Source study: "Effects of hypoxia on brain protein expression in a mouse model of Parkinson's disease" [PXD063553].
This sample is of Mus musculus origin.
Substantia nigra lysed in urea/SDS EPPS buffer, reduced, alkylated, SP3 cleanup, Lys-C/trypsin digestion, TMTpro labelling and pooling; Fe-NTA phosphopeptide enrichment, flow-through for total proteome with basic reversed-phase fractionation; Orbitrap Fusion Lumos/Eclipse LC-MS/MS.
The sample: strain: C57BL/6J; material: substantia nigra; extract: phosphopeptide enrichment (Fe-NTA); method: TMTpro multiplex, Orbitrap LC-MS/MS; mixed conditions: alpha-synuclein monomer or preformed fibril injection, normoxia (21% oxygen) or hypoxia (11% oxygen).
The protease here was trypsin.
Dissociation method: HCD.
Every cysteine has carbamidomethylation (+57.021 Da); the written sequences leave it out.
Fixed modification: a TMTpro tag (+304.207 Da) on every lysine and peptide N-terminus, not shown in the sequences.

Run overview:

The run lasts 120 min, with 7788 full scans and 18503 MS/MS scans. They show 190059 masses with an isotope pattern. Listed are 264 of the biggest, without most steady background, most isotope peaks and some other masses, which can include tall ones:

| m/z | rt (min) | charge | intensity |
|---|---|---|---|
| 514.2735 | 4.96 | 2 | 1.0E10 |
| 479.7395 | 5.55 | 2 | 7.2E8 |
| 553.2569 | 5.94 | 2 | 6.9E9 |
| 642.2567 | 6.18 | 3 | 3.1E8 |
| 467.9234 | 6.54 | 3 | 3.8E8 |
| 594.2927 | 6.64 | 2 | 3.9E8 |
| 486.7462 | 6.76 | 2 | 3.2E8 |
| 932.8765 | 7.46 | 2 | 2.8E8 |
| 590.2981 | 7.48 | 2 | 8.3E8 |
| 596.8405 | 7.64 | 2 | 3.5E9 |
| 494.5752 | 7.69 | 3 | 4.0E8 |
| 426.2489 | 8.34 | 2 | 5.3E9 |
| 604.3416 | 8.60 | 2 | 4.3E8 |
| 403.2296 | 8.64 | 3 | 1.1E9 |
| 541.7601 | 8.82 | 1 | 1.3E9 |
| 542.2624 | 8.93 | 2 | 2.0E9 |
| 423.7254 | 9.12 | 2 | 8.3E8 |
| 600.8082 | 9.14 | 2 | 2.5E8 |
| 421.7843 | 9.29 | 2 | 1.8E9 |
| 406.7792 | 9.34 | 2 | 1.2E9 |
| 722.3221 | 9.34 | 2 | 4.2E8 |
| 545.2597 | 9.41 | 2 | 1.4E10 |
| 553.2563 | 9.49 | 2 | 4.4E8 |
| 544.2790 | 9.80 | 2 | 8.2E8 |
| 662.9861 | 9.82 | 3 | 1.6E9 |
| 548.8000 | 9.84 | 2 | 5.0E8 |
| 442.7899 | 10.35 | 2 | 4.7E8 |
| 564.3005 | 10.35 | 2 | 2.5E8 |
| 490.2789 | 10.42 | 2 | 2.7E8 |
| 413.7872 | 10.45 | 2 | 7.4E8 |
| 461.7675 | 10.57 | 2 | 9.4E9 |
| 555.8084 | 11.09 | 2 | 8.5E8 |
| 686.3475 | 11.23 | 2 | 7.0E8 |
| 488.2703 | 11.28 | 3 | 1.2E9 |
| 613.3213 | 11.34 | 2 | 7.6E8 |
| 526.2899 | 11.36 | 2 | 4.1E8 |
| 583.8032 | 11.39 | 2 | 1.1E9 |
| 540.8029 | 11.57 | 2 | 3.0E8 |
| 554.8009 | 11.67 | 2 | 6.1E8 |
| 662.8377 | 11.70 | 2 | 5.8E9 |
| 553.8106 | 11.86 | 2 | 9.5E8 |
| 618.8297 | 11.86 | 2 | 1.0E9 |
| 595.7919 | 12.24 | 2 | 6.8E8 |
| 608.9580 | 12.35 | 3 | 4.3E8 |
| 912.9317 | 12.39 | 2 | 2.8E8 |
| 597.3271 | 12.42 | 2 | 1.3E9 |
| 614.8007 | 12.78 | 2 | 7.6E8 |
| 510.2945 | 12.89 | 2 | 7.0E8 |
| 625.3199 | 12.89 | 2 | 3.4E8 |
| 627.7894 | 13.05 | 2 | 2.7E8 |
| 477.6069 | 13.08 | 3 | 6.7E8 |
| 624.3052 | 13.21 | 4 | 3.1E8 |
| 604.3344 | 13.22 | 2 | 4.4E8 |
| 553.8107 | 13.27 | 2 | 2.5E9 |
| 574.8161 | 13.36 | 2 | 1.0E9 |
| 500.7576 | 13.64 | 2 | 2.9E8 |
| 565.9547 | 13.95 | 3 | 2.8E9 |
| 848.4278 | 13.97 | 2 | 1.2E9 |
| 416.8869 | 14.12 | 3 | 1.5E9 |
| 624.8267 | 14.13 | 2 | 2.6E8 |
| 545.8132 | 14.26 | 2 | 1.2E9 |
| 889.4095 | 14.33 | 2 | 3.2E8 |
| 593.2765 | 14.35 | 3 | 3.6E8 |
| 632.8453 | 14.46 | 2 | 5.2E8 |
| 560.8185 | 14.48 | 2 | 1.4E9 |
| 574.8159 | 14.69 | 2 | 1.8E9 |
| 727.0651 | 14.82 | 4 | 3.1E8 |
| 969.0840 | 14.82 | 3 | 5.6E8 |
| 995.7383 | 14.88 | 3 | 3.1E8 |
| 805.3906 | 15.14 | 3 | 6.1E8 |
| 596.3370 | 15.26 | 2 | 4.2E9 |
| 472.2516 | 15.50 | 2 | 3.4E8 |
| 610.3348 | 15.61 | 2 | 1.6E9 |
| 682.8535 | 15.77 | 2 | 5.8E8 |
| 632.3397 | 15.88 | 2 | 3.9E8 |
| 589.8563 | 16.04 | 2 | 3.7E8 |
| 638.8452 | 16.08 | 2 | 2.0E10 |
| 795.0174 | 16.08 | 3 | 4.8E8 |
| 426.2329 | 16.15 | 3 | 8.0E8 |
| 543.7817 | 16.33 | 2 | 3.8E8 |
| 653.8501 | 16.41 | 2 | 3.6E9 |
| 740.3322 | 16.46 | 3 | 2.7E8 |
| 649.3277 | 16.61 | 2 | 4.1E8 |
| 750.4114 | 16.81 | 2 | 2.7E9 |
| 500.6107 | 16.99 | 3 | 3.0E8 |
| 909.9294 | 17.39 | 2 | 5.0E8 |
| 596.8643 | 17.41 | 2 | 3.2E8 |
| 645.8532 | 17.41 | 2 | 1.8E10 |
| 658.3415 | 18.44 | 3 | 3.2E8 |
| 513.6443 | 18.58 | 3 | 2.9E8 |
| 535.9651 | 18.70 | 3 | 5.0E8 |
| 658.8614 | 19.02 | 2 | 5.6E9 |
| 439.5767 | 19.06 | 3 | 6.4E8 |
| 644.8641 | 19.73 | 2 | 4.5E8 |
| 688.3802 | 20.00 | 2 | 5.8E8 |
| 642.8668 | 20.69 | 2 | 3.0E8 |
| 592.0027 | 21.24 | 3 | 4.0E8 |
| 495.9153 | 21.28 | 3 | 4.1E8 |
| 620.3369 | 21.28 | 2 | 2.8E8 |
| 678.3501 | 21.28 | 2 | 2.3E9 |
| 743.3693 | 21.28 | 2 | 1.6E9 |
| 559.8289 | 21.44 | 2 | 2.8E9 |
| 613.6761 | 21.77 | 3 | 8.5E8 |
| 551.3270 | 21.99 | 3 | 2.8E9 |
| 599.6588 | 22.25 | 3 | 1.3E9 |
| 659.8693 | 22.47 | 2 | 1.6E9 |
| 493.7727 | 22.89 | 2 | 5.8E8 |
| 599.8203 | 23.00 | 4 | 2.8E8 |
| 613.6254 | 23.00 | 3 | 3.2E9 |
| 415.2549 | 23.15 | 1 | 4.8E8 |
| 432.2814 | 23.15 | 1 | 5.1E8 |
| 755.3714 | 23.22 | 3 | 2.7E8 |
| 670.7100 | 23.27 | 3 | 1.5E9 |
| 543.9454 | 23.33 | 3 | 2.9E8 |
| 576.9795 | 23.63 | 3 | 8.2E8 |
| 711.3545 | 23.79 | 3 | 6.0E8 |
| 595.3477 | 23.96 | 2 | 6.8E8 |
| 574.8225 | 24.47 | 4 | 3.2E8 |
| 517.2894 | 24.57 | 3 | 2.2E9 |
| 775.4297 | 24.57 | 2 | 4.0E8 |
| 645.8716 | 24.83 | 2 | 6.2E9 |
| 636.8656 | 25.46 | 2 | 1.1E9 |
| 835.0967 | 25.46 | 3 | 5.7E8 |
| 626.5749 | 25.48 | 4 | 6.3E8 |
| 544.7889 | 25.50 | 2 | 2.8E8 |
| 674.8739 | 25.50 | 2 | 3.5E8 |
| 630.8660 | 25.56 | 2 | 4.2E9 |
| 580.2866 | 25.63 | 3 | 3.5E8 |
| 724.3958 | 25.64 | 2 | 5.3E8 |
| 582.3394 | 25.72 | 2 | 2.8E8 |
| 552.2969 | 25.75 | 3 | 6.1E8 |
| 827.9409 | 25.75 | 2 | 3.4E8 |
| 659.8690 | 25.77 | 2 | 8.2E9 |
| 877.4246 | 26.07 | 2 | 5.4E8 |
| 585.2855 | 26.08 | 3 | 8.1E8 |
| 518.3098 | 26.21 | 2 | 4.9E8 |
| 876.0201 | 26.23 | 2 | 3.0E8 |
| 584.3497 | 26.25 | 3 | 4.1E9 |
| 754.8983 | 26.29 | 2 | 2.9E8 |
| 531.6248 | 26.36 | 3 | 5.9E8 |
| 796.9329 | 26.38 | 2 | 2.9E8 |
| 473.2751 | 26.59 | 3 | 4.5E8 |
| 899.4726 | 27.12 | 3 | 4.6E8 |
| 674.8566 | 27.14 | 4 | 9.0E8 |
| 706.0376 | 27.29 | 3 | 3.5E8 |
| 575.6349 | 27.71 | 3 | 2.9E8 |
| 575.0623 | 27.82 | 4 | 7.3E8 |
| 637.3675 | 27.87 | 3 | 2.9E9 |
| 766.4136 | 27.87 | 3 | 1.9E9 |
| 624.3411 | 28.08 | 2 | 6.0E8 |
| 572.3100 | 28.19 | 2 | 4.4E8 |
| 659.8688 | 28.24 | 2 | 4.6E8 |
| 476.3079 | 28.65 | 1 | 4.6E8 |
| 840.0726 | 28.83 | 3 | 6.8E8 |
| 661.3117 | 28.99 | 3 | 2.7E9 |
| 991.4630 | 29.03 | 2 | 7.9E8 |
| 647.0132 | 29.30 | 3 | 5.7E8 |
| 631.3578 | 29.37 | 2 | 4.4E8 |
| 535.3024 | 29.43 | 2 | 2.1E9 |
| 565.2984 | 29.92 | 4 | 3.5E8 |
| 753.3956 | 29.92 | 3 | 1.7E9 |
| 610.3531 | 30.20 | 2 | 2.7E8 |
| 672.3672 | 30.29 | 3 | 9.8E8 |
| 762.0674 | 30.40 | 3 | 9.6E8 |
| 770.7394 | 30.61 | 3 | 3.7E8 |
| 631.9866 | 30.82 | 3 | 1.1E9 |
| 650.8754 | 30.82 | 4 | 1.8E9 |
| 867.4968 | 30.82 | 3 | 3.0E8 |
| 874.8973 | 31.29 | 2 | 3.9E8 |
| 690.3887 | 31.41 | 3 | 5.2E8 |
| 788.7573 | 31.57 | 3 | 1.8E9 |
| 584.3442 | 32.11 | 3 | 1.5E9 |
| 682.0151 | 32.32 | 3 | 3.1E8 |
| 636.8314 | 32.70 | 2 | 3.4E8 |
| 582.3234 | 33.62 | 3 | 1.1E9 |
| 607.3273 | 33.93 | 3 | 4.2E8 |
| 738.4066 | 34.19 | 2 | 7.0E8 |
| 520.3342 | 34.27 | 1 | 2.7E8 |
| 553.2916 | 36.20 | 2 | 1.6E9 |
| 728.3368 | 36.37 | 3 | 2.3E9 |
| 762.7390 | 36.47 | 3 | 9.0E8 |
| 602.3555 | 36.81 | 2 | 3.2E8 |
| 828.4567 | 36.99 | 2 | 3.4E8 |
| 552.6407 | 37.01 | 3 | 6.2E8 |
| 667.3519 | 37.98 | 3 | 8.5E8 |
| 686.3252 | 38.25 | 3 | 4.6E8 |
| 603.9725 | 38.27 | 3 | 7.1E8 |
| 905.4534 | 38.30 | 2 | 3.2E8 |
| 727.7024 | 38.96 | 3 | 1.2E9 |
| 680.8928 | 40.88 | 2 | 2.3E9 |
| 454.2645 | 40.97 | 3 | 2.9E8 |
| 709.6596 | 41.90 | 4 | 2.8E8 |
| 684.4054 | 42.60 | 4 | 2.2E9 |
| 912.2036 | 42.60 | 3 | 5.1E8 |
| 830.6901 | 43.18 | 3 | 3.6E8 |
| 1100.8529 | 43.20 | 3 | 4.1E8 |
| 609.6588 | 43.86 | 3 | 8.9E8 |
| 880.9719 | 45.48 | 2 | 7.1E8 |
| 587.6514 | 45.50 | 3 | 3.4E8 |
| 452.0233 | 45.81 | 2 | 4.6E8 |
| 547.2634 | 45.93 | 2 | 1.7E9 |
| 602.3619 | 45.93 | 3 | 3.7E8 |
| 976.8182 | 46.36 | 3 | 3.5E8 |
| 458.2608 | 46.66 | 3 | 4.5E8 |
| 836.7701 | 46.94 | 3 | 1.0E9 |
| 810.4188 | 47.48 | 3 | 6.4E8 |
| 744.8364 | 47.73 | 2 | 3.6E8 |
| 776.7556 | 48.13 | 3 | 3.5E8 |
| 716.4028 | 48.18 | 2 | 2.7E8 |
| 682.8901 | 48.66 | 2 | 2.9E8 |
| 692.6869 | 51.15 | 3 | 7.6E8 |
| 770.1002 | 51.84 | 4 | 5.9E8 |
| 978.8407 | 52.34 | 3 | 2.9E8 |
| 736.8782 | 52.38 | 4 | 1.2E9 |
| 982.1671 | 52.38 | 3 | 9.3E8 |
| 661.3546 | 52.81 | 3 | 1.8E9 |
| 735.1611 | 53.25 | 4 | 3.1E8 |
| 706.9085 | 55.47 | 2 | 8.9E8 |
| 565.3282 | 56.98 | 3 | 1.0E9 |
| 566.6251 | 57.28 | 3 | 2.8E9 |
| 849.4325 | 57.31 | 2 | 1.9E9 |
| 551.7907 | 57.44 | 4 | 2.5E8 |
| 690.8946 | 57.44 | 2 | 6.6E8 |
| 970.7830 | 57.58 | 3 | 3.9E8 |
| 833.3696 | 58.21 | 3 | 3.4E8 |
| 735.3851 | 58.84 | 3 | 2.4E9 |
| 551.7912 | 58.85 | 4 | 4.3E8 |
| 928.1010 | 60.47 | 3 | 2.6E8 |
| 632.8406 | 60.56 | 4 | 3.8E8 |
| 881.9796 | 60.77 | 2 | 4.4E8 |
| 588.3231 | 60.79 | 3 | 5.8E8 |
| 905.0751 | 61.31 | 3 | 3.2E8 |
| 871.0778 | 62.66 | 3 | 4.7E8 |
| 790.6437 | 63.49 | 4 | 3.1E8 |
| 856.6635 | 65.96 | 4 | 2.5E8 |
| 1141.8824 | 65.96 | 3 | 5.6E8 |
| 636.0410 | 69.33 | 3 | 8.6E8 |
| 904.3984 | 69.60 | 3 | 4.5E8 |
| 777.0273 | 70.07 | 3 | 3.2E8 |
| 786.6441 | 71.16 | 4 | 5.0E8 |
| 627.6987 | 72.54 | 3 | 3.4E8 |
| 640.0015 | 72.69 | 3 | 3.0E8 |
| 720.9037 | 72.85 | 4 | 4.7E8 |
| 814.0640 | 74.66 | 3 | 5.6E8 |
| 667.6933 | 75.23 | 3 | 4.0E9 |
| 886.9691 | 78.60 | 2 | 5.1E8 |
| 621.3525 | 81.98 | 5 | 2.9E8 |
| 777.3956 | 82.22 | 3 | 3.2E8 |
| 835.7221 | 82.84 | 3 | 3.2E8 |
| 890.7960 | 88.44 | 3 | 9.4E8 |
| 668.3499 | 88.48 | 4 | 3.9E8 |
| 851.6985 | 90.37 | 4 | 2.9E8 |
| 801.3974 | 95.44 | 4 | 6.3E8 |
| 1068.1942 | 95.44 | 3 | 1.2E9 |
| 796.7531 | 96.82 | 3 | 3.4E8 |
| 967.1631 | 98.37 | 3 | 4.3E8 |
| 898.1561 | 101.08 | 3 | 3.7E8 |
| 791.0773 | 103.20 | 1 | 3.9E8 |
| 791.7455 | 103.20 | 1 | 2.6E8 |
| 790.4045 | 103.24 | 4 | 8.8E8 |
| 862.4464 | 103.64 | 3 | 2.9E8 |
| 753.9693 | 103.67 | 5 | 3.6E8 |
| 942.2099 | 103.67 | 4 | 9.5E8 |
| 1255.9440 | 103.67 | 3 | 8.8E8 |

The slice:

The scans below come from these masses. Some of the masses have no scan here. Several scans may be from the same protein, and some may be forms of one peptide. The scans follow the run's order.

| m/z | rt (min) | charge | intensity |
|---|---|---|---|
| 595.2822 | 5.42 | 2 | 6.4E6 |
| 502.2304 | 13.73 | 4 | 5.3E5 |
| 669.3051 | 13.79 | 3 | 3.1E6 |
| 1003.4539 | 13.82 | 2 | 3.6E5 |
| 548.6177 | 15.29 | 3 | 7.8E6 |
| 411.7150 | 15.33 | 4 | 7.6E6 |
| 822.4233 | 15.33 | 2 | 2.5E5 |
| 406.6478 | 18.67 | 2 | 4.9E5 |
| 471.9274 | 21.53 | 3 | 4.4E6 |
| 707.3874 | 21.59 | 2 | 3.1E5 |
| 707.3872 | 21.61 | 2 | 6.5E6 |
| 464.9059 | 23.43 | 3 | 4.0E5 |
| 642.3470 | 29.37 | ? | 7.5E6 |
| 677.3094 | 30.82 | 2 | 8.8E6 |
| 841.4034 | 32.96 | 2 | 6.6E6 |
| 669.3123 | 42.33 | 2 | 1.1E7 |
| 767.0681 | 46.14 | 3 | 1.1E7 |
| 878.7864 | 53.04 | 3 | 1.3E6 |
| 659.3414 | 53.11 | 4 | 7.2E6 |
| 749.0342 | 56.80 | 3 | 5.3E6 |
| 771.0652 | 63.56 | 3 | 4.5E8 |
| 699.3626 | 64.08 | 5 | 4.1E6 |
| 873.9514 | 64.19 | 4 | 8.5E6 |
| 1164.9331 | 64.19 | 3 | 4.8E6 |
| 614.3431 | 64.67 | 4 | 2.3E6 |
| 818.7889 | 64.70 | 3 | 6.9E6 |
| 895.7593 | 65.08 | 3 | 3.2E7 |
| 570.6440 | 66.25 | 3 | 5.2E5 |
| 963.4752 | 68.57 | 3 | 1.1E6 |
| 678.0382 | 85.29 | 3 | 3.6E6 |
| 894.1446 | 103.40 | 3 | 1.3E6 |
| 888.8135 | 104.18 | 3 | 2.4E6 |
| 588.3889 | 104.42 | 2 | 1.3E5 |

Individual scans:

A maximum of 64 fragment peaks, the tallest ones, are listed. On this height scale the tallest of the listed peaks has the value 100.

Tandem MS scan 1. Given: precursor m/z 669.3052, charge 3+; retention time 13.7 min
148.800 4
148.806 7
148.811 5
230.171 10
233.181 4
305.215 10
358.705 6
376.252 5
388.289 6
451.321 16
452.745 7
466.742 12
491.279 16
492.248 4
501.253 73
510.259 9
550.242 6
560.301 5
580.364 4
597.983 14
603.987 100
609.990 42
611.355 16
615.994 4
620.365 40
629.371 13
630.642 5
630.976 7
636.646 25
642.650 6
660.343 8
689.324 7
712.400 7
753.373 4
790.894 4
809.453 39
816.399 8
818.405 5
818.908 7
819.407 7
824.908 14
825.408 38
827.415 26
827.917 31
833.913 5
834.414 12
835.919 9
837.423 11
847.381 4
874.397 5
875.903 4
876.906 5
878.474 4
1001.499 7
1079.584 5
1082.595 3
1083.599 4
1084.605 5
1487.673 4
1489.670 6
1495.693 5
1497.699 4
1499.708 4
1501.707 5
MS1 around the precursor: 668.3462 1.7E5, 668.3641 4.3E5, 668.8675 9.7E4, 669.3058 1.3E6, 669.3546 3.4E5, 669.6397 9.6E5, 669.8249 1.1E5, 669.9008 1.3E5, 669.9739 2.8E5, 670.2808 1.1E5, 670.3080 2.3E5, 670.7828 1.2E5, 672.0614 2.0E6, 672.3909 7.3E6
Peptide call: ADS(ph)RSES(ph)PTCK [near certain]
From: FXYD domain-containing ion transport regulator 7 (Fxyd7, P59648)
Peak assignments:
809.453,y4
636.646,precursor-H3PO4+++
491.279,b2
451.321,y1
611.355,y2
466.742,b6-H3PO4++
305.215,whole tag
712.400,y3
358.705,b4-H3PO4++
550.242,b7-H3PO4++
560.301,b3-H3PO4
376.252,b1
878.474,y5-H3PO4

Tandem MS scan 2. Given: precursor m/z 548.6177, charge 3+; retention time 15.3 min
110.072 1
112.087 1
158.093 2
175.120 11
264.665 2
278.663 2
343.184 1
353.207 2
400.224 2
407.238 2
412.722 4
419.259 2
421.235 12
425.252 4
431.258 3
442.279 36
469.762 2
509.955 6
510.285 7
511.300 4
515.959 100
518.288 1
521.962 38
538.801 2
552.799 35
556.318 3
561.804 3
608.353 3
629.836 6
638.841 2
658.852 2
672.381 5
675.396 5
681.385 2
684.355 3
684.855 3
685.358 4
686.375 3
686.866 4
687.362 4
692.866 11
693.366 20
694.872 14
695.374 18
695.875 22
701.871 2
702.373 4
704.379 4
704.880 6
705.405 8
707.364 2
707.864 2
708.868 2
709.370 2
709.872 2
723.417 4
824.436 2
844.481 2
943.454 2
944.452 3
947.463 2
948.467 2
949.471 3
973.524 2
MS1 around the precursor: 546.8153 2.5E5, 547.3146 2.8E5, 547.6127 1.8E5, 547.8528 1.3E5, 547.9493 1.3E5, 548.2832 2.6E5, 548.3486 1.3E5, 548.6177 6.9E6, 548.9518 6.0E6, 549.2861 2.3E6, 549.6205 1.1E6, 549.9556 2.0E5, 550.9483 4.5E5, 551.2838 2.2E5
Peptide call: GGHERPPS(ph)PGLR [near certain]
From: Pleckstrin homology-like domain family B member 1 (Phldb1, Q6PDH0)
Peak assignments:
515.959,precursor-H3PO4+++
442.279,y4
552.799,b8-H3PO4++
421.235,b5++
175.120,y1
705.405,y7-H3PO4
629.836,b10-H3PO4++
412.722,b5-NH3++
685.358,b4
511.300,y5-H3PO4
425.252,y4-NH3
686.375,b11-H3PO4++
608.353,y6-H3PO4
556.318,b3
431.258,y8-H3PO4++
419.259,b2
278.663,b3++
824.436,b5-NH3
469.762,b6++
158.093,y1-NH3
353.207,y7-H3PO4++
112.087,imm R-NH3
110.072,imm H
343.184,b4++
518.288,b7++

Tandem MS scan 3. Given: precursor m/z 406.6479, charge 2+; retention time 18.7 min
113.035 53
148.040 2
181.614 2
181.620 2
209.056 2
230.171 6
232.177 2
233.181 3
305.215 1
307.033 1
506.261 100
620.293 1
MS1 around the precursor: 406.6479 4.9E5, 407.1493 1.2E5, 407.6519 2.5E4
Peptide call: unassigned

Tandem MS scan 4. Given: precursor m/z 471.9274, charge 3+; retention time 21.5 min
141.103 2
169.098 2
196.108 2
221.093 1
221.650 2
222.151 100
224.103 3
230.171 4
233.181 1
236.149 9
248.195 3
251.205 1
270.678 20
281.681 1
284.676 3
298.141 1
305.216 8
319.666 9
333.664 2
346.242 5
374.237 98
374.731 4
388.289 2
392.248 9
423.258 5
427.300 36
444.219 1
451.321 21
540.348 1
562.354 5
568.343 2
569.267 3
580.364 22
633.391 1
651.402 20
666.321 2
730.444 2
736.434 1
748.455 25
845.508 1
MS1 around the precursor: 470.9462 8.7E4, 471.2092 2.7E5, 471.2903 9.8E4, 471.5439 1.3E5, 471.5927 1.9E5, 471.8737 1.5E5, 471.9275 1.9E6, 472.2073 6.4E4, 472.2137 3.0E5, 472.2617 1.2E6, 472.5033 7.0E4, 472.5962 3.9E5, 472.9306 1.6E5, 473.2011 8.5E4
Peptide call: S(ph)PPPAEK [near certain]
From: BAG family molecular chaperone regulator 3 (Bag3, Q9JLV1) (or a close relative)
Peak assignments:
748.455,y4
580.364,y2
451.321,y1
651.402,y3
305.216,whole tag
562.354,y2-H2O
423.258,y5++
374.731,y4++
569.267,b2
730.444,y4-H2O
666.321,b3
568.343,b3-H3PO4
845.508,y5
633.391,y3-H2O
298.141,int. PAE
281.681,y2-H2O++
736.434,b5-H3PO4
444.219,a1

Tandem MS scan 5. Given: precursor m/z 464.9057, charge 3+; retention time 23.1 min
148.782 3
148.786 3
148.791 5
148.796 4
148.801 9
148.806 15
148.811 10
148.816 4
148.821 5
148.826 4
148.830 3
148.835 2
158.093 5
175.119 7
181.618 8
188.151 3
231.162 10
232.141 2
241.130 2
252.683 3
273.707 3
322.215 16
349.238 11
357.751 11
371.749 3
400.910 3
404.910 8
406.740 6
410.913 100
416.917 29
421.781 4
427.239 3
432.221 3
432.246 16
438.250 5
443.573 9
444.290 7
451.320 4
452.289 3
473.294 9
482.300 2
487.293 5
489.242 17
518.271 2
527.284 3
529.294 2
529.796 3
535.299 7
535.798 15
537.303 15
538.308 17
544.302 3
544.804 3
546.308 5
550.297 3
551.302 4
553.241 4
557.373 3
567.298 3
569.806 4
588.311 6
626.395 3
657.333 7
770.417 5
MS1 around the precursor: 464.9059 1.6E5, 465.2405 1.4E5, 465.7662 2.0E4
Peptide call: RLS(ph)VGSSM(ox)R [very likely]
From: Large neutral amino acids transporter small subunit 4 (Slc43a2, Q8CGA3)
Peak assignments:
489.242,y5-CH4SO
322.215,b3-H3PO4++
432.246,precursor-H3PO4+++
231.162,b1++
443.573,precursor-CH4SO+++
175.119,y1
588.311,y6-CH4SO
158.093,y1-NH3
487.293,b7-H3PO4++
553.241,y5
557.373,b2-NH3
432.221,y4-CH4SO
371.749,b4-H3PO4++
527.284,b7-H2O++

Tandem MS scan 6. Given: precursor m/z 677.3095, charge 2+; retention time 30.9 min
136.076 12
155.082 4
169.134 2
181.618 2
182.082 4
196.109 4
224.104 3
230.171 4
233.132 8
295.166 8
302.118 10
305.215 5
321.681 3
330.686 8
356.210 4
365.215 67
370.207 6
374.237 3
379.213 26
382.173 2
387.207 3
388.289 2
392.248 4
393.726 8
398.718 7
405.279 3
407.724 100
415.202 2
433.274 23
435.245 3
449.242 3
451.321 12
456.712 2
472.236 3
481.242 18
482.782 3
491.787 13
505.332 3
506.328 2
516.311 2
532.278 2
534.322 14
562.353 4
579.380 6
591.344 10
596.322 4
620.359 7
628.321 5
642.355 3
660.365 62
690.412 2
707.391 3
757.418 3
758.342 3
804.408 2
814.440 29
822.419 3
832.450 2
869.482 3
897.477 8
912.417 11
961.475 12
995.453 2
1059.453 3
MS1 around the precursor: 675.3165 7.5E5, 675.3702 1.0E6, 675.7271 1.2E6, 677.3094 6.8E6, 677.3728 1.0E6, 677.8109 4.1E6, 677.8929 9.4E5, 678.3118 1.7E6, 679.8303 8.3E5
Peptide call: QTGS(ph)PGM(ox)IY [near certain]
From: Voltage-gated potassium channel subunit beta-2 (Kcnab2, P62482)
Peak assignments:
660.365,b4-H3PO4
814.440,b6-H3PO4
433.274,b1
534.322,b2
961.475,b7-H3PO4
136.076,imm Y
912.417,b6
302.118,int. PGM(ox)
591.344,b3
295.166,y2
305.215,whole tag
628.321,precursor-H3PO4++
182.082,y1
757.418,b5-H3PO4
1059.453,b7
758.342,b4
405.279,a1
516.311,b2-H2O
532.278,y5-CH4SO
995.453,b7-CH4SO
506.328,a2
415.202,int. PGM(ox)I

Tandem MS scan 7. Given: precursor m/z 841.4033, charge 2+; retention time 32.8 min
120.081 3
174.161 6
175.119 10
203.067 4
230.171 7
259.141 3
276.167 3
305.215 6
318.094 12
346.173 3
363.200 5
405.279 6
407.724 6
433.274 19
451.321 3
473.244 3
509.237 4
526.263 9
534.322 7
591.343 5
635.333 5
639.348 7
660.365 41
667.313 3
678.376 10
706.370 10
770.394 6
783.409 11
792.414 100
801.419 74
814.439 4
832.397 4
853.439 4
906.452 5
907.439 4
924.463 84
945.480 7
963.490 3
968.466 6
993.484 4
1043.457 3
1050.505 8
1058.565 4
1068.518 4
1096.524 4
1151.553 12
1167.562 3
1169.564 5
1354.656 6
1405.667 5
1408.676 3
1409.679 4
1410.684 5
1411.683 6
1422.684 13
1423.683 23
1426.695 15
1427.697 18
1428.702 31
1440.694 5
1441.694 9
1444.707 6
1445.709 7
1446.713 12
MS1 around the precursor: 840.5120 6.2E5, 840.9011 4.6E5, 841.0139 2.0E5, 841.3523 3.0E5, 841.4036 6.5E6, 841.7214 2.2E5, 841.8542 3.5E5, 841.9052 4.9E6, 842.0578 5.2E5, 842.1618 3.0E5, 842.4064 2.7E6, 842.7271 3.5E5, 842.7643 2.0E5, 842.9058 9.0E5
Compared with scan 6, the neutral mass is about 328.19 Da heavier. Recurring here: scan 6's b1, b2 and b3.
Peptide call: QTGS(ph)PGMIYSTR [near certain]
From: Voltage-gated potassium channel subunit beta-2 (Kcnab2, P62482)
Peak assignments:
792.414,precursor-H3PO4++
924.463,y8
660.365,b4-H3PO4
433.274,b1
1151.553,y11-H3PO4
175.119,y1
526.263,y4
1050.505,y10-H3PO4
945.480,b7-H3PO4
534.322,b2
639.348,y5
305.215,whole tag
770.394,y6
405.279,a1
363.200,y3
906.452,y8-H2O
591.343,b3
1058.565,b8-H3PO4
907.439,y8-NH3
509.237,y4-NH3
993.484,y9-H3PO4
814.439,b6-H3PO4
832.397,precursor-H2O++
259.141,y2-NH3
1043.457,b7
276.167,y2
346.173,y3-NH3

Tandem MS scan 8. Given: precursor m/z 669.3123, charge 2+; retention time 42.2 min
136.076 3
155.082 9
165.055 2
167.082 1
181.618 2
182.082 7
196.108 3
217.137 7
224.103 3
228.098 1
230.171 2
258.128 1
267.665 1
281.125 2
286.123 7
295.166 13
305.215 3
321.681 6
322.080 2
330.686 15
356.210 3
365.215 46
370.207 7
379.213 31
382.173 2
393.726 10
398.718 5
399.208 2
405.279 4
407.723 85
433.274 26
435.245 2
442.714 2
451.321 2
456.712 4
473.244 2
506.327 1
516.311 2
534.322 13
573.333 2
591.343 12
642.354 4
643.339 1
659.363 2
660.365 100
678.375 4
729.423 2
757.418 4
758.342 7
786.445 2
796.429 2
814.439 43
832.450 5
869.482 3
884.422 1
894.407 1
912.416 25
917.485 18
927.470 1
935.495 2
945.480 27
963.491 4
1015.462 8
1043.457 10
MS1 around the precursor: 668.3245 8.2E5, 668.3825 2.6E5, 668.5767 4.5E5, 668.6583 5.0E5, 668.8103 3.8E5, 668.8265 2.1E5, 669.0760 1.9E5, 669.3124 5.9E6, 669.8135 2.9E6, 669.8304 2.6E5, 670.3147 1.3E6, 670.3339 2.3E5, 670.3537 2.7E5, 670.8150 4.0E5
Against scan 6, the neutral mass is about 15.99 Da lighter. The peaks in common include that scan's b1, b2, b3, b4, b6, y1 and y2. Shifted by that mass: that scan's b7 to 1043.457.
Peptide call: QTGS(ph)PGMIY [near certain]
From: Voltage-gated potassium channel subunit beta-2 (Kcnab2, P62482)
Peak assignments:
660.365,b4-H3PO4
814.439,b6-H3PO4
945.480,b7-H3PO4
433.274,b1
912.416,b6
534.322,b2
295.166,y2
591.343,b3
1043.457,b7
155.082,int. PG
1015.462,a7
182.082,y1
758.342,b4
286.123,int. PGM
757.418,b5-H3PO4
405.279,a1
136.076,imm Y
305.215,whole tag
516.311,b2-H2O
399.208,int. PGMI
573.333,b3-H2O
322.080,int. GS(ph)P
894.407,b6-H2O
884.422,a6
506.327,a2

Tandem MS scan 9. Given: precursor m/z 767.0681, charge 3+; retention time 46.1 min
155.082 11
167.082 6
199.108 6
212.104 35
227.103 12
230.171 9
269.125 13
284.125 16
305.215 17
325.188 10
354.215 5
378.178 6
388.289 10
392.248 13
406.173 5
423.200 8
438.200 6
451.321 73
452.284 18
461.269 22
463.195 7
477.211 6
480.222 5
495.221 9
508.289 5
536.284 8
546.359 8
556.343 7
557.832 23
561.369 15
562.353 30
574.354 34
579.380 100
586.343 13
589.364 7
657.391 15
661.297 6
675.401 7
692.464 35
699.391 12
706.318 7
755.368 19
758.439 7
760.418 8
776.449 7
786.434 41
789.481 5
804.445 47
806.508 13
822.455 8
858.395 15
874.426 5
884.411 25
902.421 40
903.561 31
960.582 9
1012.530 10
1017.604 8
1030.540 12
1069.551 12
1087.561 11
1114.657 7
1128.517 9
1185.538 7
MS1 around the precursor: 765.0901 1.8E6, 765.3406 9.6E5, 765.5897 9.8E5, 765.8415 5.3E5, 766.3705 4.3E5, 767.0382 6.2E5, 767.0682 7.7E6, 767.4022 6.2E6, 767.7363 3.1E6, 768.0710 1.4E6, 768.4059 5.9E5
Peptide call: SS(ph)ITEPEGPGGPNIQK [very likely]
From: Apoptosis-stimulating of p53 protein 1 (Ppp1r13b, Q62415)
Peak assignments:
579.380,y2
451.321,y1
804.445,b5-H3PO4
902.421,b5
692.464,y3
212.104,int. PN
574.354,b3-H3PO4
903.561,y5
562.353,y2-NH3
884.411,b5-H2O
557.832,y8++
461.269,b2-H3PO4
755.368,b4-H2O
452.284,y5++
305.215,whole tag
284.125,int. PEG
561.369,y2-H2O
392.248,b1
269.125,int. GPN
806.508,y4
586.343,y9++
699.391,y11++
227.103,int. EP
1030.540,b7-H3PO4
1087.561,b8-H3PO4
155.082,int. GP
325.188,int. PNI
495.221,int. PEGPGG
960.582,y6
1128.517,b7
1017.604,y7
536.284,int. PGGPNI
423.200,int. PGGPN
675.401,b4-H3PO4
1185.538,b8
1114.657,y8
199.108,int. EP-CO
438.200,int. PEGPG
874.426,a5
789.481,y4-NH3

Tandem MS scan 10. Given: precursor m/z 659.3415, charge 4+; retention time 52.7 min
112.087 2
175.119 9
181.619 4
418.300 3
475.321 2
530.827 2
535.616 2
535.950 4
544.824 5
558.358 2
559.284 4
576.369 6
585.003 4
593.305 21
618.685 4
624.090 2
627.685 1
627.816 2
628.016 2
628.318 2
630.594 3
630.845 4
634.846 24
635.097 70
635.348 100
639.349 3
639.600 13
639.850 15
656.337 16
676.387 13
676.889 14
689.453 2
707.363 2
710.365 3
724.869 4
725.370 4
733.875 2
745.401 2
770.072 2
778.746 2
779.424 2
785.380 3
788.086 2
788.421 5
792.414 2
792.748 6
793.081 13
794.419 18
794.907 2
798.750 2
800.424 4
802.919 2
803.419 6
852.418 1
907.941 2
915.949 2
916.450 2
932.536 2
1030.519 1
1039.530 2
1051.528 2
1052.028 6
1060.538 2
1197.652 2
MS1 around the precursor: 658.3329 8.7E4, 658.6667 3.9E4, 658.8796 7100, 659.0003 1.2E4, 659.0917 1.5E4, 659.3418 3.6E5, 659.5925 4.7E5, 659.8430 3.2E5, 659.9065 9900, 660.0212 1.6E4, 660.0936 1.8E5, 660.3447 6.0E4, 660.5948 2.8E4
Peptide call: IGTLQDRPPS(ph)PFREPPGTER [near certain]
From: Pleckstrin homology-like domain family B member 1 (Phldb1, Q6PDH0)
Peak assignments:
635.348,precursor-H3PO4++++ 2nd isotope
635.097,precursor-H3PO4++++ isotope
634.846,precursor-H3PO4++++
593.305,y10++
656.337,y6
676.889,b10-H3PO4++ isotope
676.387,b10-H3PO4++
175.119,y1
576.369,b3
544.824,b7++
725.370,b10++
724.869,y13-H3PO4++
559.284,y5
418.300,b1
785.380,y7
802.919,y14-H3PO4++
628.318,y11-H3PO4++ isotope
475.321,b2
689.453,b4
627.816,y11-H3PO4++
558.358,b3-H2O
932.536,b6
112.087,imm R-NH3

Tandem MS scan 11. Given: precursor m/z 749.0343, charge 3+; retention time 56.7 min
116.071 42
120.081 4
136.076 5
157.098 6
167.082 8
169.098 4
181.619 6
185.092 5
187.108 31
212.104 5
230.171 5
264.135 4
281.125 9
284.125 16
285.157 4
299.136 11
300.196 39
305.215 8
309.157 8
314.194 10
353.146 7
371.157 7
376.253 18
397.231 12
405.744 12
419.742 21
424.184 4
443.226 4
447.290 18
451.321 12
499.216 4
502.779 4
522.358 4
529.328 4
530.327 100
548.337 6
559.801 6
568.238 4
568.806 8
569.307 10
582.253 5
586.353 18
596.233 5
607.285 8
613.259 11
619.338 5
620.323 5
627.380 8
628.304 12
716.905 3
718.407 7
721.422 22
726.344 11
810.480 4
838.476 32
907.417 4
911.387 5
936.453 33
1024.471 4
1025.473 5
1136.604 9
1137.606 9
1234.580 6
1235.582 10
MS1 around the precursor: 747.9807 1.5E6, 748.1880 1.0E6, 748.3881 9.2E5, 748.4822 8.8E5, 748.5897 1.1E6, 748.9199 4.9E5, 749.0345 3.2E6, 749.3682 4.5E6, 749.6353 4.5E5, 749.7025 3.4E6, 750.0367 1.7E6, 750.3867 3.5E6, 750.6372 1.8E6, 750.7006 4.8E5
Peptide call: AAT(ph)PPNPSNPADSAGNLVAP [very likely]
From: BAG family molecular chaperone regulator 3 (Bag3, Q9JLV1)
Peak assignments:
530.327,b3-H3PO4
116.071,y1
936.453,b6
838.476,b6-H3PO4
187.108,y2
447.290,b2
376.253,b1
284.125,int. PAD
628.304,b3
299.136,int. NPS
1137.606,b9-H3PO4 isotope
281.125,int. NPS-H2O
1136.604,b9-H3PO4
305.215,whole tag
309.157,int. PPN
607.285,int. PPNPSN
627.380,b4-H3PO4
167.082,int. PS-H2O
371.157,int. PADS
1234.580,b9
157.098,int. PS-CO
185.092,int. PS
582.253,int. PSNPAD
212.104,int. PN
169.098,y2-H2O
285.157,int. GNL
499.216,int. PADSAG

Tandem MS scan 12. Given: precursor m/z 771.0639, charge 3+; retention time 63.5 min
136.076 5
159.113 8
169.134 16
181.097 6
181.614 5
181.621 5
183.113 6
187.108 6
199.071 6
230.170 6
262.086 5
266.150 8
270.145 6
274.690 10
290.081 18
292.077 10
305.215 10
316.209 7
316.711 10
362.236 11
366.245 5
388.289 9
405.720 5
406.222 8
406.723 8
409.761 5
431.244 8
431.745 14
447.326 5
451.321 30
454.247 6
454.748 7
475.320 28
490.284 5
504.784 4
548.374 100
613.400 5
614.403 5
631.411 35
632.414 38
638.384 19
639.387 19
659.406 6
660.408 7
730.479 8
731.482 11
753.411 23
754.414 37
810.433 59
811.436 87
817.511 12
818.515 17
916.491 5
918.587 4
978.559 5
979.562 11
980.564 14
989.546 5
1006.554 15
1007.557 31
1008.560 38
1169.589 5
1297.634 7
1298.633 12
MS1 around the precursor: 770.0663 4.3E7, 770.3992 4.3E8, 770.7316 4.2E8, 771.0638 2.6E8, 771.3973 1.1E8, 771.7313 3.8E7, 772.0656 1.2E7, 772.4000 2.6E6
Peptide call: unknown

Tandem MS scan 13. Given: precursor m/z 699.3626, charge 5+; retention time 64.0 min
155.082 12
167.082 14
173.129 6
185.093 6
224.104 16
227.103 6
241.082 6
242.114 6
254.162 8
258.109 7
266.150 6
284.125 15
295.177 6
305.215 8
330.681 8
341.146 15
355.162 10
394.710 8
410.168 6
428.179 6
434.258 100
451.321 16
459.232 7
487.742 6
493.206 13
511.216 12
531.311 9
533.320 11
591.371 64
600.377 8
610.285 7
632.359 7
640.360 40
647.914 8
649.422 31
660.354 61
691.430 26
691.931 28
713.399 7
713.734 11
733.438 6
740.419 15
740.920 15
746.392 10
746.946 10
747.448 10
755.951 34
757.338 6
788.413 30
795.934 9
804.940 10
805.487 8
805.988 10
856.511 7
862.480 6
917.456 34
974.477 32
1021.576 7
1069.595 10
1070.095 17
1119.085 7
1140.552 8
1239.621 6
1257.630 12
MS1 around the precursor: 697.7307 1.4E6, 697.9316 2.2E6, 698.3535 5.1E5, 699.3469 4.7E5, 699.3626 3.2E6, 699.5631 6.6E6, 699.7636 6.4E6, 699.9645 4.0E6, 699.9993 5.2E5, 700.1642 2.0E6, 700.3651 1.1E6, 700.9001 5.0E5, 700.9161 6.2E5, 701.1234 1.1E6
Peptide call: EPEQEGPSVPGEGSTVESLPRPLS(ph)PTK [near certain]
From: Apoptosis-stimulating of p53 protein 1 (Ppp1r13b, Q62415)
Peak assignments:
434.258,b1
591.371,y8-H3PO4++
660.354,b3
640.360,y8++
755.951,y11-H3PO4++
917.456,b5
974.477,b6
649.422,y3
788.413,b4
691.931,y10-H3PO4++ isotope
691.430,y10-H3PO4++
1070.095,y18-H3PO4++ isotope
224.104,int. GPS-H2O
451.321,y1
740.920,y10++ isotope
284.125,int. EGP
341.146,int. PGEG
740.419,y10++
167.082,int. PS-H2O
155.082,int. GP
1257.630,b9
805.988,y12-H3PO4++ isotope
804.940,y11++
1069.595,y18-H3PO4++
355.162,int. PEQ
531.311,b2
795.934,y11-H2O++
647.914,y9-H3PO4++
254.162,int. PR
805.487,y12-H3PO4++
1140.552,b8-H2O
305.215,whole tag
632.359,a3
258.109,int. EQ
227.103,int. PE
242.114,int. GPS
428.179,int. PGEGS
1239.621,b9-H2O
185.093,int. PS

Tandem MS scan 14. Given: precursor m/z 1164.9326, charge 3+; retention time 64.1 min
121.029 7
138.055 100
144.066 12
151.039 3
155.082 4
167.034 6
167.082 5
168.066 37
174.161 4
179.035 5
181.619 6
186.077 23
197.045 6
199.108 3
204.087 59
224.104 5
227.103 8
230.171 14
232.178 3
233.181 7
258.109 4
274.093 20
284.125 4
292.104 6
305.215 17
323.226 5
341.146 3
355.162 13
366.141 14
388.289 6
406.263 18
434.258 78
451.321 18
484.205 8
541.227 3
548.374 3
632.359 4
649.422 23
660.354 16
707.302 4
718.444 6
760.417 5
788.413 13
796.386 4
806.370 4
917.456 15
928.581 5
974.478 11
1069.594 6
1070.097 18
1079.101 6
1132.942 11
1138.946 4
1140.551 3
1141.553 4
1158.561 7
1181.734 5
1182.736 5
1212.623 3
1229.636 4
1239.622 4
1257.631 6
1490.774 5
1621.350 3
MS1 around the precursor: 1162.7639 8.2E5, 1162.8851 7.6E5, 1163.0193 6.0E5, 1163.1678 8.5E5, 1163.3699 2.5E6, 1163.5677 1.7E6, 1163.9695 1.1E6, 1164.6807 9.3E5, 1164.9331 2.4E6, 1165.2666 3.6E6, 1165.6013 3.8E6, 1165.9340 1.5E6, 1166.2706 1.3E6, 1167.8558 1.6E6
The same neutral mass as scan 13, in a different charge state and at about the same time. Shared peaks include scan 13's b1, b3, b4, b5, b6, b9, y1 and y3.
Peptide call: EPEQEGPSVPGEGSTVESLPRPLS(ph)PTK [very likely]
From: Apoptosis-stimulating of p53 protein 1 (Ppp1r13b, Q62415)
Peak assignments:
434.258,b1
649.422,y3
451.321,y1
406.263,a1
305.215,whole tag
660.354,b3
917.456,b5
355.162,int. PEQ
788.413,b4
974.478,b6
484.205,int. PEQE
1158.561,b8
1069.594,y18-H3PO4++
1257.631,b9
718.444,y4-H3PO4
1182.736,y8-H3PO4 isotope
1181.734,y8-H3PO4
928.581,y6-H3PO4
760.417,a4
1229.636,a9
1141.553,b8-H2O isotope
1239.622,b9-H2O
284.125,int. EGP
632.359,a3
1140.551,b8-H2O
541.227,int. PEQEG
341.146,int. PGEG

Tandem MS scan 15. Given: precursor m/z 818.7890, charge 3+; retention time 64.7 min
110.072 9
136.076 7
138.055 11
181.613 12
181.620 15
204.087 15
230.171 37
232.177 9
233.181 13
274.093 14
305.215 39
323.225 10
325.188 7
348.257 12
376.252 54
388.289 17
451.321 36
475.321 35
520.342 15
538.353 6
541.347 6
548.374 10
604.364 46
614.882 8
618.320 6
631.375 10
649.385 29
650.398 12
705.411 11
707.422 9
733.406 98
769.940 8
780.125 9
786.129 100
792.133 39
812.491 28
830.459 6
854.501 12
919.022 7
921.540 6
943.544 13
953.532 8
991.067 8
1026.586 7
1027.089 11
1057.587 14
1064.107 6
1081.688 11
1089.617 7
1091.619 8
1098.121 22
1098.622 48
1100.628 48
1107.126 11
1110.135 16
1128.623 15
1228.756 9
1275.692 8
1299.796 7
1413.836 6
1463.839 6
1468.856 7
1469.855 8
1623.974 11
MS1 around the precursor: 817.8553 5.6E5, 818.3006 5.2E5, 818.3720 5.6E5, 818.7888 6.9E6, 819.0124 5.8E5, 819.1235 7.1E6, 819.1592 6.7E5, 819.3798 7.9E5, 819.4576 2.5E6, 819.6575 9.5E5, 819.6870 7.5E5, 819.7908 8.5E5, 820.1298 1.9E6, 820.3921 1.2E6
Peptide call: AVEEPLNAFKES(ph)K [near certain]
From: Leukocyte surface antigen CD47 (Cd47, A0A2R8W6P0)
Peak assignments:
786.129,precursor-H3PO4+++
733.406,b4
376.252,b1
1100.628,a8
604.364,b3
305.215,whole tag
451.321,y1
475.321,b2
649.385,y3-H3PO4
812.491,y9-H3PO4++
1128.623,b8
520.342,y2-H3PO4
1057.587,b7
943.544,b6
650.398,y6-H3PO4++
854.501,b10++
348.257,a1
1623.974,y9-H3PO4
1081.688,y4-H3PO4
705.411,a4
1228.756,y5-H3PO4
707.422,y7-H3PO4++
953.532,b12-H3PO4++
1275.692,b9
991.067,y12-H3PO4++
614.882,y5-H3PO4++
919.022,b11++
1299.796,y6-H3PO4
325.188,int. PLN
618.320,y2
1413.836,y7-H3PO4
830.459,b5
541.347,y4-H3PO4++

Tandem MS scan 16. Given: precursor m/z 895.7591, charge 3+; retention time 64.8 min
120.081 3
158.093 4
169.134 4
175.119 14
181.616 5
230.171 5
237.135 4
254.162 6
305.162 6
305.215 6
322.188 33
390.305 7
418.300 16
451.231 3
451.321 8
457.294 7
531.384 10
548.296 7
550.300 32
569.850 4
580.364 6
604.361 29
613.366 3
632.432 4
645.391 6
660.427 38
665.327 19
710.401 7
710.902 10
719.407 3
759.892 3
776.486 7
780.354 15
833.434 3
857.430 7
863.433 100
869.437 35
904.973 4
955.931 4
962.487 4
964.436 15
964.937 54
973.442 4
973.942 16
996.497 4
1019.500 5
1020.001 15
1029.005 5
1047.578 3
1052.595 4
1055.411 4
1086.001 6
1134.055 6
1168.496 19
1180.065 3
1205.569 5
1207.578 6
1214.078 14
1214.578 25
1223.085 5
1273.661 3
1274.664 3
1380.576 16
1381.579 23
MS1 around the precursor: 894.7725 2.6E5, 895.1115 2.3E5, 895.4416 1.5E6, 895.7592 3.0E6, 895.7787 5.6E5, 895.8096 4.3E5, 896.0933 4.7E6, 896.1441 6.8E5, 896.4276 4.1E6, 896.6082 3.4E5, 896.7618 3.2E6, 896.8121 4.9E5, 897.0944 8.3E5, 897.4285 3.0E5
Peptide call: no reliable match

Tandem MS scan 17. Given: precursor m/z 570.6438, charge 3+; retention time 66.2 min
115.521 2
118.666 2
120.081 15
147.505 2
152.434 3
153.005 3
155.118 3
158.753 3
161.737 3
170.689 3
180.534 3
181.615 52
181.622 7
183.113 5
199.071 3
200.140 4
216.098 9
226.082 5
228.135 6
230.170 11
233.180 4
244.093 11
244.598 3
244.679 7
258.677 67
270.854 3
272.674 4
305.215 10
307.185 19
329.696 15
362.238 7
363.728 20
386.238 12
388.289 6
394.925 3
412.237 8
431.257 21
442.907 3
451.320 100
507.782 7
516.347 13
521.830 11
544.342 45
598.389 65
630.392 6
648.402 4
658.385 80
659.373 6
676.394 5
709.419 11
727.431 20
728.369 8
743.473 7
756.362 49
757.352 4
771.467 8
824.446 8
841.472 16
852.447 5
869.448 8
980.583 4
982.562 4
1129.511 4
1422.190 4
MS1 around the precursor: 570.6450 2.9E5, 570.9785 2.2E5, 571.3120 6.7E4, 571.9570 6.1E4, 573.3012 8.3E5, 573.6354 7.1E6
Peptide call: GS(ph)LNINEFK [near certain]
From: Protein S100-A13 (S100a13, P97352)
Peak assignments:
451.320,y1
658.385,b4-H3PO4
598.389,y2
756.362,b4
544.342,b3-H3PO4
431.257,b2-H3PO4
727.431,y3
841.472,y4
120.081,imm F
709.419,y3-H2O
244.093,int. NE
305.215,whole tag
216.098,int. NE-CO
412.237,y4-H2O++
771.467,b5-H3PO4
869.448,b5
728.369,a4
824.446,y4-NH3
362.238,b1
228.135,int. LN
226.082,int. NE-H2O
200.140,int. LN-CO

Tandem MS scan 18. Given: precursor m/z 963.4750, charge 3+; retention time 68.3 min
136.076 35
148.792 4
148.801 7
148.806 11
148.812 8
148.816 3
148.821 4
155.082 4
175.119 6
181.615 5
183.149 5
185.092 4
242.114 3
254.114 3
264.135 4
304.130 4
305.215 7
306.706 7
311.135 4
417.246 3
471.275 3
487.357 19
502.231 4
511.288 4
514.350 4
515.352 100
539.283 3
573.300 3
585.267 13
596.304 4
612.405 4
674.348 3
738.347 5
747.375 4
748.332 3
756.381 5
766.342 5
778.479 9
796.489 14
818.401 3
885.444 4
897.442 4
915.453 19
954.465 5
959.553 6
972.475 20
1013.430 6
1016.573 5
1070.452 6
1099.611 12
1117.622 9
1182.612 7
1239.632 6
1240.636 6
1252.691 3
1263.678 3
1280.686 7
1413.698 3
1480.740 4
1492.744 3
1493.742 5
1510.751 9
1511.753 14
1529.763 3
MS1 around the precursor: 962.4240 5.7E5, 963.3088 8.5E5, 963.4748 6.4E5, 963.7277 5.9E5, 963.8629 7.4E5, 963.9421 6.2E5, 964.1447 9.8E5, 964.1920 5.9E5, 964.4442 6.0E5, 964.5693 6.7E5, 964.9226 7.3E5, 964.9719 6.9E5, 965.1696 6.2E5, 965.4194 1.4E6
Peptide call: PLPPSYGTYPSSGPLGPGSTSS(ph)LER [toss-up]; PLPPSYGTYPSSGPLGPGSTS(ph)SLER [toss-up]; PLPPSYGTYPSSGPLGPGST(ph)SSLER [long shot]
Localization is not certain.
From: Apoptosis-stimulating of p53 protein 1 (Ppp1r13b, Q62415)
Peak assignments (best match):
515.352,b2
136.076,imm Y
972.475,y10-H3PO4
915.453,y9-H3PO4
487.357,a2
1511.753,y16-H3PO4 isotope
796.489,b5
1099.611,b8-H2O
1117.622,b8
1510.751,y16-H3PO4
778.479,b5-H2O
1182.612,y12-H3PO4
305.215,whole tag
1280.686,b9
175.119,y1
1013.430,y9
959.553,b6
1070.452,y10
1240.636,y13-H3PO4 isotope
1239.632,y13-H3PO4
1016.573,b7
155.082,int. GP
612.405,b3
185.092,int. PS
502.231,int. PPSYG
417.246,y3
539.283,int. PSSGPL
674.348,y6-H3PO4
242.114,int. SGP
1252.691,a9
573.300,y5-H3PO4
1413.698,y15-H3PO4
818.401,y8-H3PO4

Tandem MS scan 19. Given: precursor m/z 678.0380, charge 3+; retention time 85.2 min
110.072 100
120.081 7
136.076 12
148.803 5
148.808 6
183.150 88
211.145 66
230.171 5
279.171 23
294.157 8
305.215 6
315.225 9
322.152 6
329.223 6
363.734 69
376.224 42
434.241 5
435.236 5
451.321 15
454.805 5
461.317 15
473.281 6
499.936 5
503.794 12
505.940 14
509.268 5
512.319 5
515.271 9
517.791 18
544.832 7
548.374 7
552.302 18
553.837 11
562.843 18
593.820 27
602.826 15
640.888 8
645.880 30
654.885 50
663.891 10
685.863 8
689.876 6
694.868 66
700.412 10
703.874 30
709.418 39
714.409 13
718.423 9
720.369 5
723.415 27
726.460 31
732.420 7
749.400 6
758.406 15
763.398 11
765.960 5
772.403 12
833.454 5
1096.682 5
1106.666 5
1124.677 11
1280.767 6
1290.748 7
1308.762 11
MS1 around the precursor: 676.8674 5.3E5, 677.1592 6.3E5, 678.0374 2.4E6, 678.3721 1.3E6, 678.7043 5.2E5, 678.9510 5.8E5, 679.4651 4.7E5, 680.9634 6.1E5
Peptide call: RPVS(ph)PLSTPSHLPLF [near certain]
From: Glutamate receptor interacting protein 2 (Grip2, E0CXE0)
Peak assignments:
110.072,imm H
183.150,int. PL-CO
363.734,b4-H3PO4++
694.868,b10-H2O++
211.145,int. PL
654.885,b10-H3PO4++
376.224,y3
726.460,b4-H3PO4
703.874,b10++
723.415,b11-H3PO4++
279.171,y2
562.843,b8-H3PO4++
517.791,b6++
552.302,b7-H2O++
461.317,b1
602.826,b8-H2O++
772.403,b11++
1308.762,b10-H3PO4
763.398,b11-H2O++
1124.677,b8-H3PO4
120.081,imm F
329.223,b3++
305.215,whole tag
322.152,int. PSH
512.319,b7-H3PO4++
435.236,int. PSHL

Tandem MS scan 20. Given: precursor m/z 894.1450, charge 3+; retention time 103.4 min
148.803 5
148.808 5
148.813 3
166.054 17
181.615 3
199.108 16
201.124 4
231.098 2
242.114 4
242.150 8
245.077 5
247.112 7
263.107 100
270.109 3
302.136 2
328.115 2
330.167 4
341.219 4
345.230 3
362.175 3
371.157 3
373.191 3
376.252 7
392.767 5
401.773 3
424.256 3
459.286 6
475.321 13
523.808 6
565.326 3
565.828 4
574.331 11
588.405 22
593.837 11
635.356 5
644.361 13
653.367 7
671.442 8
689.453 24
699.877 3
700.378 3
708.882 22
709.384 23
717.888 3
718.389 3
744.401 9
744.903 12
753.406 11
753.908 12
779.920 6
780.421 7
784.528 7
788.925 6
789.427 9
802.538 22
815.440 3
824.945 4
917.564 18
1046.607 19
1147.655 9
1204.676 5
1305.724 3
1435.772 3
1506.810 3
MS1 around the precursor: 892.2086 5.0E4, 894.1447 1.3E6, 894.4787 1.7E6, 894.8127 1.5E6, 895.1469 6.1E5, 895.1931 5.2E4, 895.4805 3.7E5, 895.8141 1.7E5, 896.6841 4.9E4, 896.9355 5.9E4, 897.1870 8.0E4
Peptide call: AVLTIDETGTEAAAVTVLQMVPM(ox) [near certain]
From: Alpha-1-antitrypsin 1-1 (Serpina1a, P07758)
Peak assignments:
263.107,y2
689.453,b4
802.538,b5
588.405,b3
1046.607,b7
917.564,b6
166.054,y1
199.108,y2-CH4SO
475.321,b2
1147.655,b8
242.150,int. LQ
671.442,b4-H2O
784.528,b5-H2O
376.252,b1
245.077,int. DE
1204.676,b9
330.167,int. TID
201.124,int. VT
341.219,int. VLQ
362.175,y3
373.191,int. LQM
1305.724,b10
302.136,int. TEA
231.098,int. ET

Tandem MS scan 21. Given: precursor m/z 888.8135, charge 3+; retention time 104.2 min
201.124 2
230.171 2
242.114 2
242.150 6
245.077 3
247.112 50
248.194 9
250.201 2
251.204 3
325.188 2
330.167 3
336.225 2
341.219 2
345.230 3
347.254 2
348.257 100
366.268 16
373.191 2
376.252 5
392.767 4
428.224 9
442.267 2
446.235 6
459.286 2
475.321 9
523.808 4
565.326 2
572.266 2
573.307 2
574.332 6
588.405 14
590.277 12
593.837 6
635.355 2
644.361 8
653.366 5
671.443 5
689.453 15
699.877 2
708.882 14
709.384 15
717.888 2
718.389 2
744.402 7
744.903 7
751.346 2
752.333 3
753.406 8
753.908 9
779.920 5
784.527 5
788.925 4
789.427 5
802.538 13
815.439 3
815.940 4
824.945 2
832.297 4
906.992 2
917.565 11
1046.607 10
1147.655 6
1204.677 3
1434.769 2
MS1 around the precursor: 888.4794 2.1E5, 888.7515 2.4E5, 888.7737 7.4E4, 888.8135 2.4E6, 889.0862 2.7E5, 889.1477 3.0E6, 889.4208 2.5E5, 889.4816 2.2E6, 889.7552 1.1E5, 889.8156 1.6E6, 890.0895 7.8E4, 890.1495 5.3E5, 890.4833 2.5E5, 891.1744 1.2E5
Against scan 20, the neutral mass is about 15.99 Da lighter. Shared peaks include that scan's b2, b3, b4, b5, b6, b7, b8 and b9. Shifted by that mass: that scan's y2 to 247.112.
Peptide call: AVLTIDETGTEAAAVTVLQMVPM [near certain]
From: Alpha-1-antitrypsin 1-1 (Serpina1a, P07758)
Peak assignments:
348.257,a1
247.112,y2
689.453,b4
588.405,b3
802.538,b5
917.565,b6
1046.607,b7
475.321,b2
1147.655,b8
242.150,int. LQ
784.527,b5-H2O
671.443,b4-H2O
376.252,b1
245.077,int. DE
1204.677,b9
330.167,int. TID
373.191,int. LQM
201.124,int. VT
341.219,int. VLQ
1434.769,b11
442.267,int. TVLQ

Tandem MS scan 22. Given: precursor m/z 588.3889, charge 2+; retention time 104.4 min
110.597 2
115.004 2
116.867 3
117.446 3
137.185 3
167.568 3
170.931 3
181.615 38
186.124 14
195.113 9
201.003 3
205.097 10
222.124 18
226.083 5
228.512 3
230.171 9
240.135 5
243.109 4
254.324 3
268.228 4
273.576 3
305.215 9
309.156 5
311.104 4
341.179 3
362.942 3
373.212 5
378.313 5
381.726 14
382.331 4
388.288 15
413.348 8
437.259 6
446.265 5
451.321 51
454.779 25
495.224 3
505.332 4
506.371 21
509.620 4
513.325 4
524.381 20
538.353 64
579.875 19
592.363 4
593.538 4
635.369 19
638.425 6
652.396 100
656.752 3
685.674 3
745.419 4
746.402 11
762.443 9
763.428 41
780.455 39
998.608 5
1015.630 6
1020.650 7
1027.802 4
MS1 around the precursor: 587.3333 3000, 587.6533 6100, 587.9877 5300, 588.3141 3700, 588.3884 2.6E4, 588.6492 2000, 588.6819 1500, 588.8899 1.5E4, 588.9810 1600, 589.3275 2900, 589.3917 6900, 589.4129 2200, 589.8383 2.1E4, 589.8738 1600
Peptide call: none found

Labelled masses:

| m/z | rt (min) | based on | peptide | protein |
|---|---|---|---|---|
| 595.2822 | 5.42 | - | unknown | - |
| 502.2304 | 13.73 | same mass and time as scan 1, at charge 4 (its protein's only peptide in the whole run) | ADS(ph)RSES(ph)PTCK | Fxyd7 (rests on one peptide) |
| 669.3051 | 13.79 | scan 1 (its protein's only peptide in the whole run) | ADS(ph)RSES(ph)PTCK | Fxyd7 (rests on one peptide) |
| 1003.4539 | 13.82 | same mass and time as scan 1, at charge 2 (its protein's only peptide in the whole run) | ADS(ph)RSES(ph)PTCK | Fxyd7 (rests on one peptide) |
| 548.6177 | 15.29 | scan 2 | GGHERPPS(ph)PGLR | Phldb1 |
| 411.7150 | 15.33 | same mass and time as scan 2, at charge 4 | GGHERPPS(ph)PGLR | Phldb1 |
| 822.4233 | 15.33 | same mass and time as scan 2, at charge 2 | GGHERPPS(ph)PGLR | Phldb1 |
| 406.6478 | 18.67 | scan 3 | unknown | - |
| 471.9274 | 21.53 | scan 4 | S(ph)PPPAEK | Bag3 (or a close relative) |
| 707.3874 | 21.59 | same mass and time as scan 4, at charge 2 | S(ph)PPPAEK | Bag3 (or a close relative) |
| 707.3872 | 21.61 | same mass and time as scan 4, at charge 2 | S(ph)PPPAEK | Bag3 (or a close relative) |
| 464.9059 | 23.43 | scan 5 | RLS(ph)VGSSM(ox)R | Slc43a2 |
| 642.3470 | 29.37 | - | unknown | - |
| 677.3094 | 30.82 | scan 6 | QTGS(ph)PGM(ox)IY | Kcnab2 |
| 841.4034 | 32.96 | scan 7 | QTGS(ph)PGMIYSTR | Kcnab2 |
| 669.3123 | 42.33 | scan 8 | QTGS(ph)PGMIY | Kcnab2 |
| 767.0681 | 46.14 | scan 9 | SS(ph)ITEPEGPGGPNIQK | Ppp1r13b |
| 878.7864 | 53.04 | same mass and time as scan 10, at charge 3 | IGTLQDRPPS(ph)PFREPPGTER | Phldb1 |
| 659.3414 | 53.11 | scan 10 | IGTLQDRPPS(ph)PFREPPGTER | Phldb1 |
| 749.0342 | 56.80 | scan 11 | AAT(ph)PPNPSNPADSAGNLVAP | Bag3 |
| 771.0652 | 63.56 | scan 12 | unknown | - |
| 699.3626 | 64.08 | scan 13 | EPEQEGPSVPGEGSTVESLPRPLS(ph)PTK | Ppp1r13b |
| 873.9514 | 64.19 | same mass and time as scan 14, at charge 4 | EPEQEGPSVPGEGSTVESLPRPLS(ph)PTK | Ppp1r13b |
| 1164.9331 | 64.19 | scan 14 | EPEQEGPSVPGEGSTVESLPRPLS(ph)PTK | Ppp1r13b |
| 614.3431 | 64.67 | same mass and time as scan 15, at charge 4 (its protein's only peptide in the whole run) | AVEEPLNAFKES(ph)K | Cd47 (rests on one peptide) |
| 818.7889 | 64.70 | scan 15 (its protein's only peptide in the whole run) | AVEEPLNAFKES(ph)K | Cd47 (rests on one peptide) |
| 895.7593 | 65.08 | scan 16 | unknown | - |
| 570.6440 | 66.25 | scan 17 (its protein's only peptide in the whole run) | GS(ph)LNINEFK | S100a13 (rests on one peptide) |
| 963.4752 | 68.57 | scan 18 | PLPPSYGTYPSSGPLGPGSTSS(ph)LER (site uncertain) | Ppp1r13b |
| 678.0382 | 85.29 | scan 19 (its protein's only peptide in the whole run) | RPVS(ph)PLSTPSHLPLF | Grip2 (rests on one peptide) |
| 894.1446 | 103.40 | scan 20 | AVLTIDETGTEAAAVTVLQMVPM(ox) | Serpina1a |
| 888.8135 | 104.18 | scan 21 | AVLTIDETGTEAAAVTVLQMVPM | Serpina1a |
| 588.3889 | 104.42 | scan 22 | unknown | - |

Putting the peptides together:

- Scans 2 and 10: 2 peptides of Pleckstrin homology-like domain family B member 1 (Phldb1, Q6PDH0). These scans cover residues 318-329 and 396-415 of its 1371 residues.
- Scans 4 and 11: 2 peptides of BAG family molecular chaperone regulator 3 (Bag3, Q9JLV1). These scans cover residues 360-366 and 558-577 of its 577 residues. 1 of the peptides could also come from a close relative.
- Scans 6, 7 and 8: 2 peptides of Voltage-gated potassium channel subunit beta-2 (Kcnab2, P62482). These scans cover residues 17-28 of its 367 residues.
- Scans 9, 13, 14 and 18: 3 peptides of Apoptosis-stimulating of p53 protein 1 (Ppp1r13b, Q62415). These scans cover residues 455-479, 646-672 and 707-722 of its 1087 residues.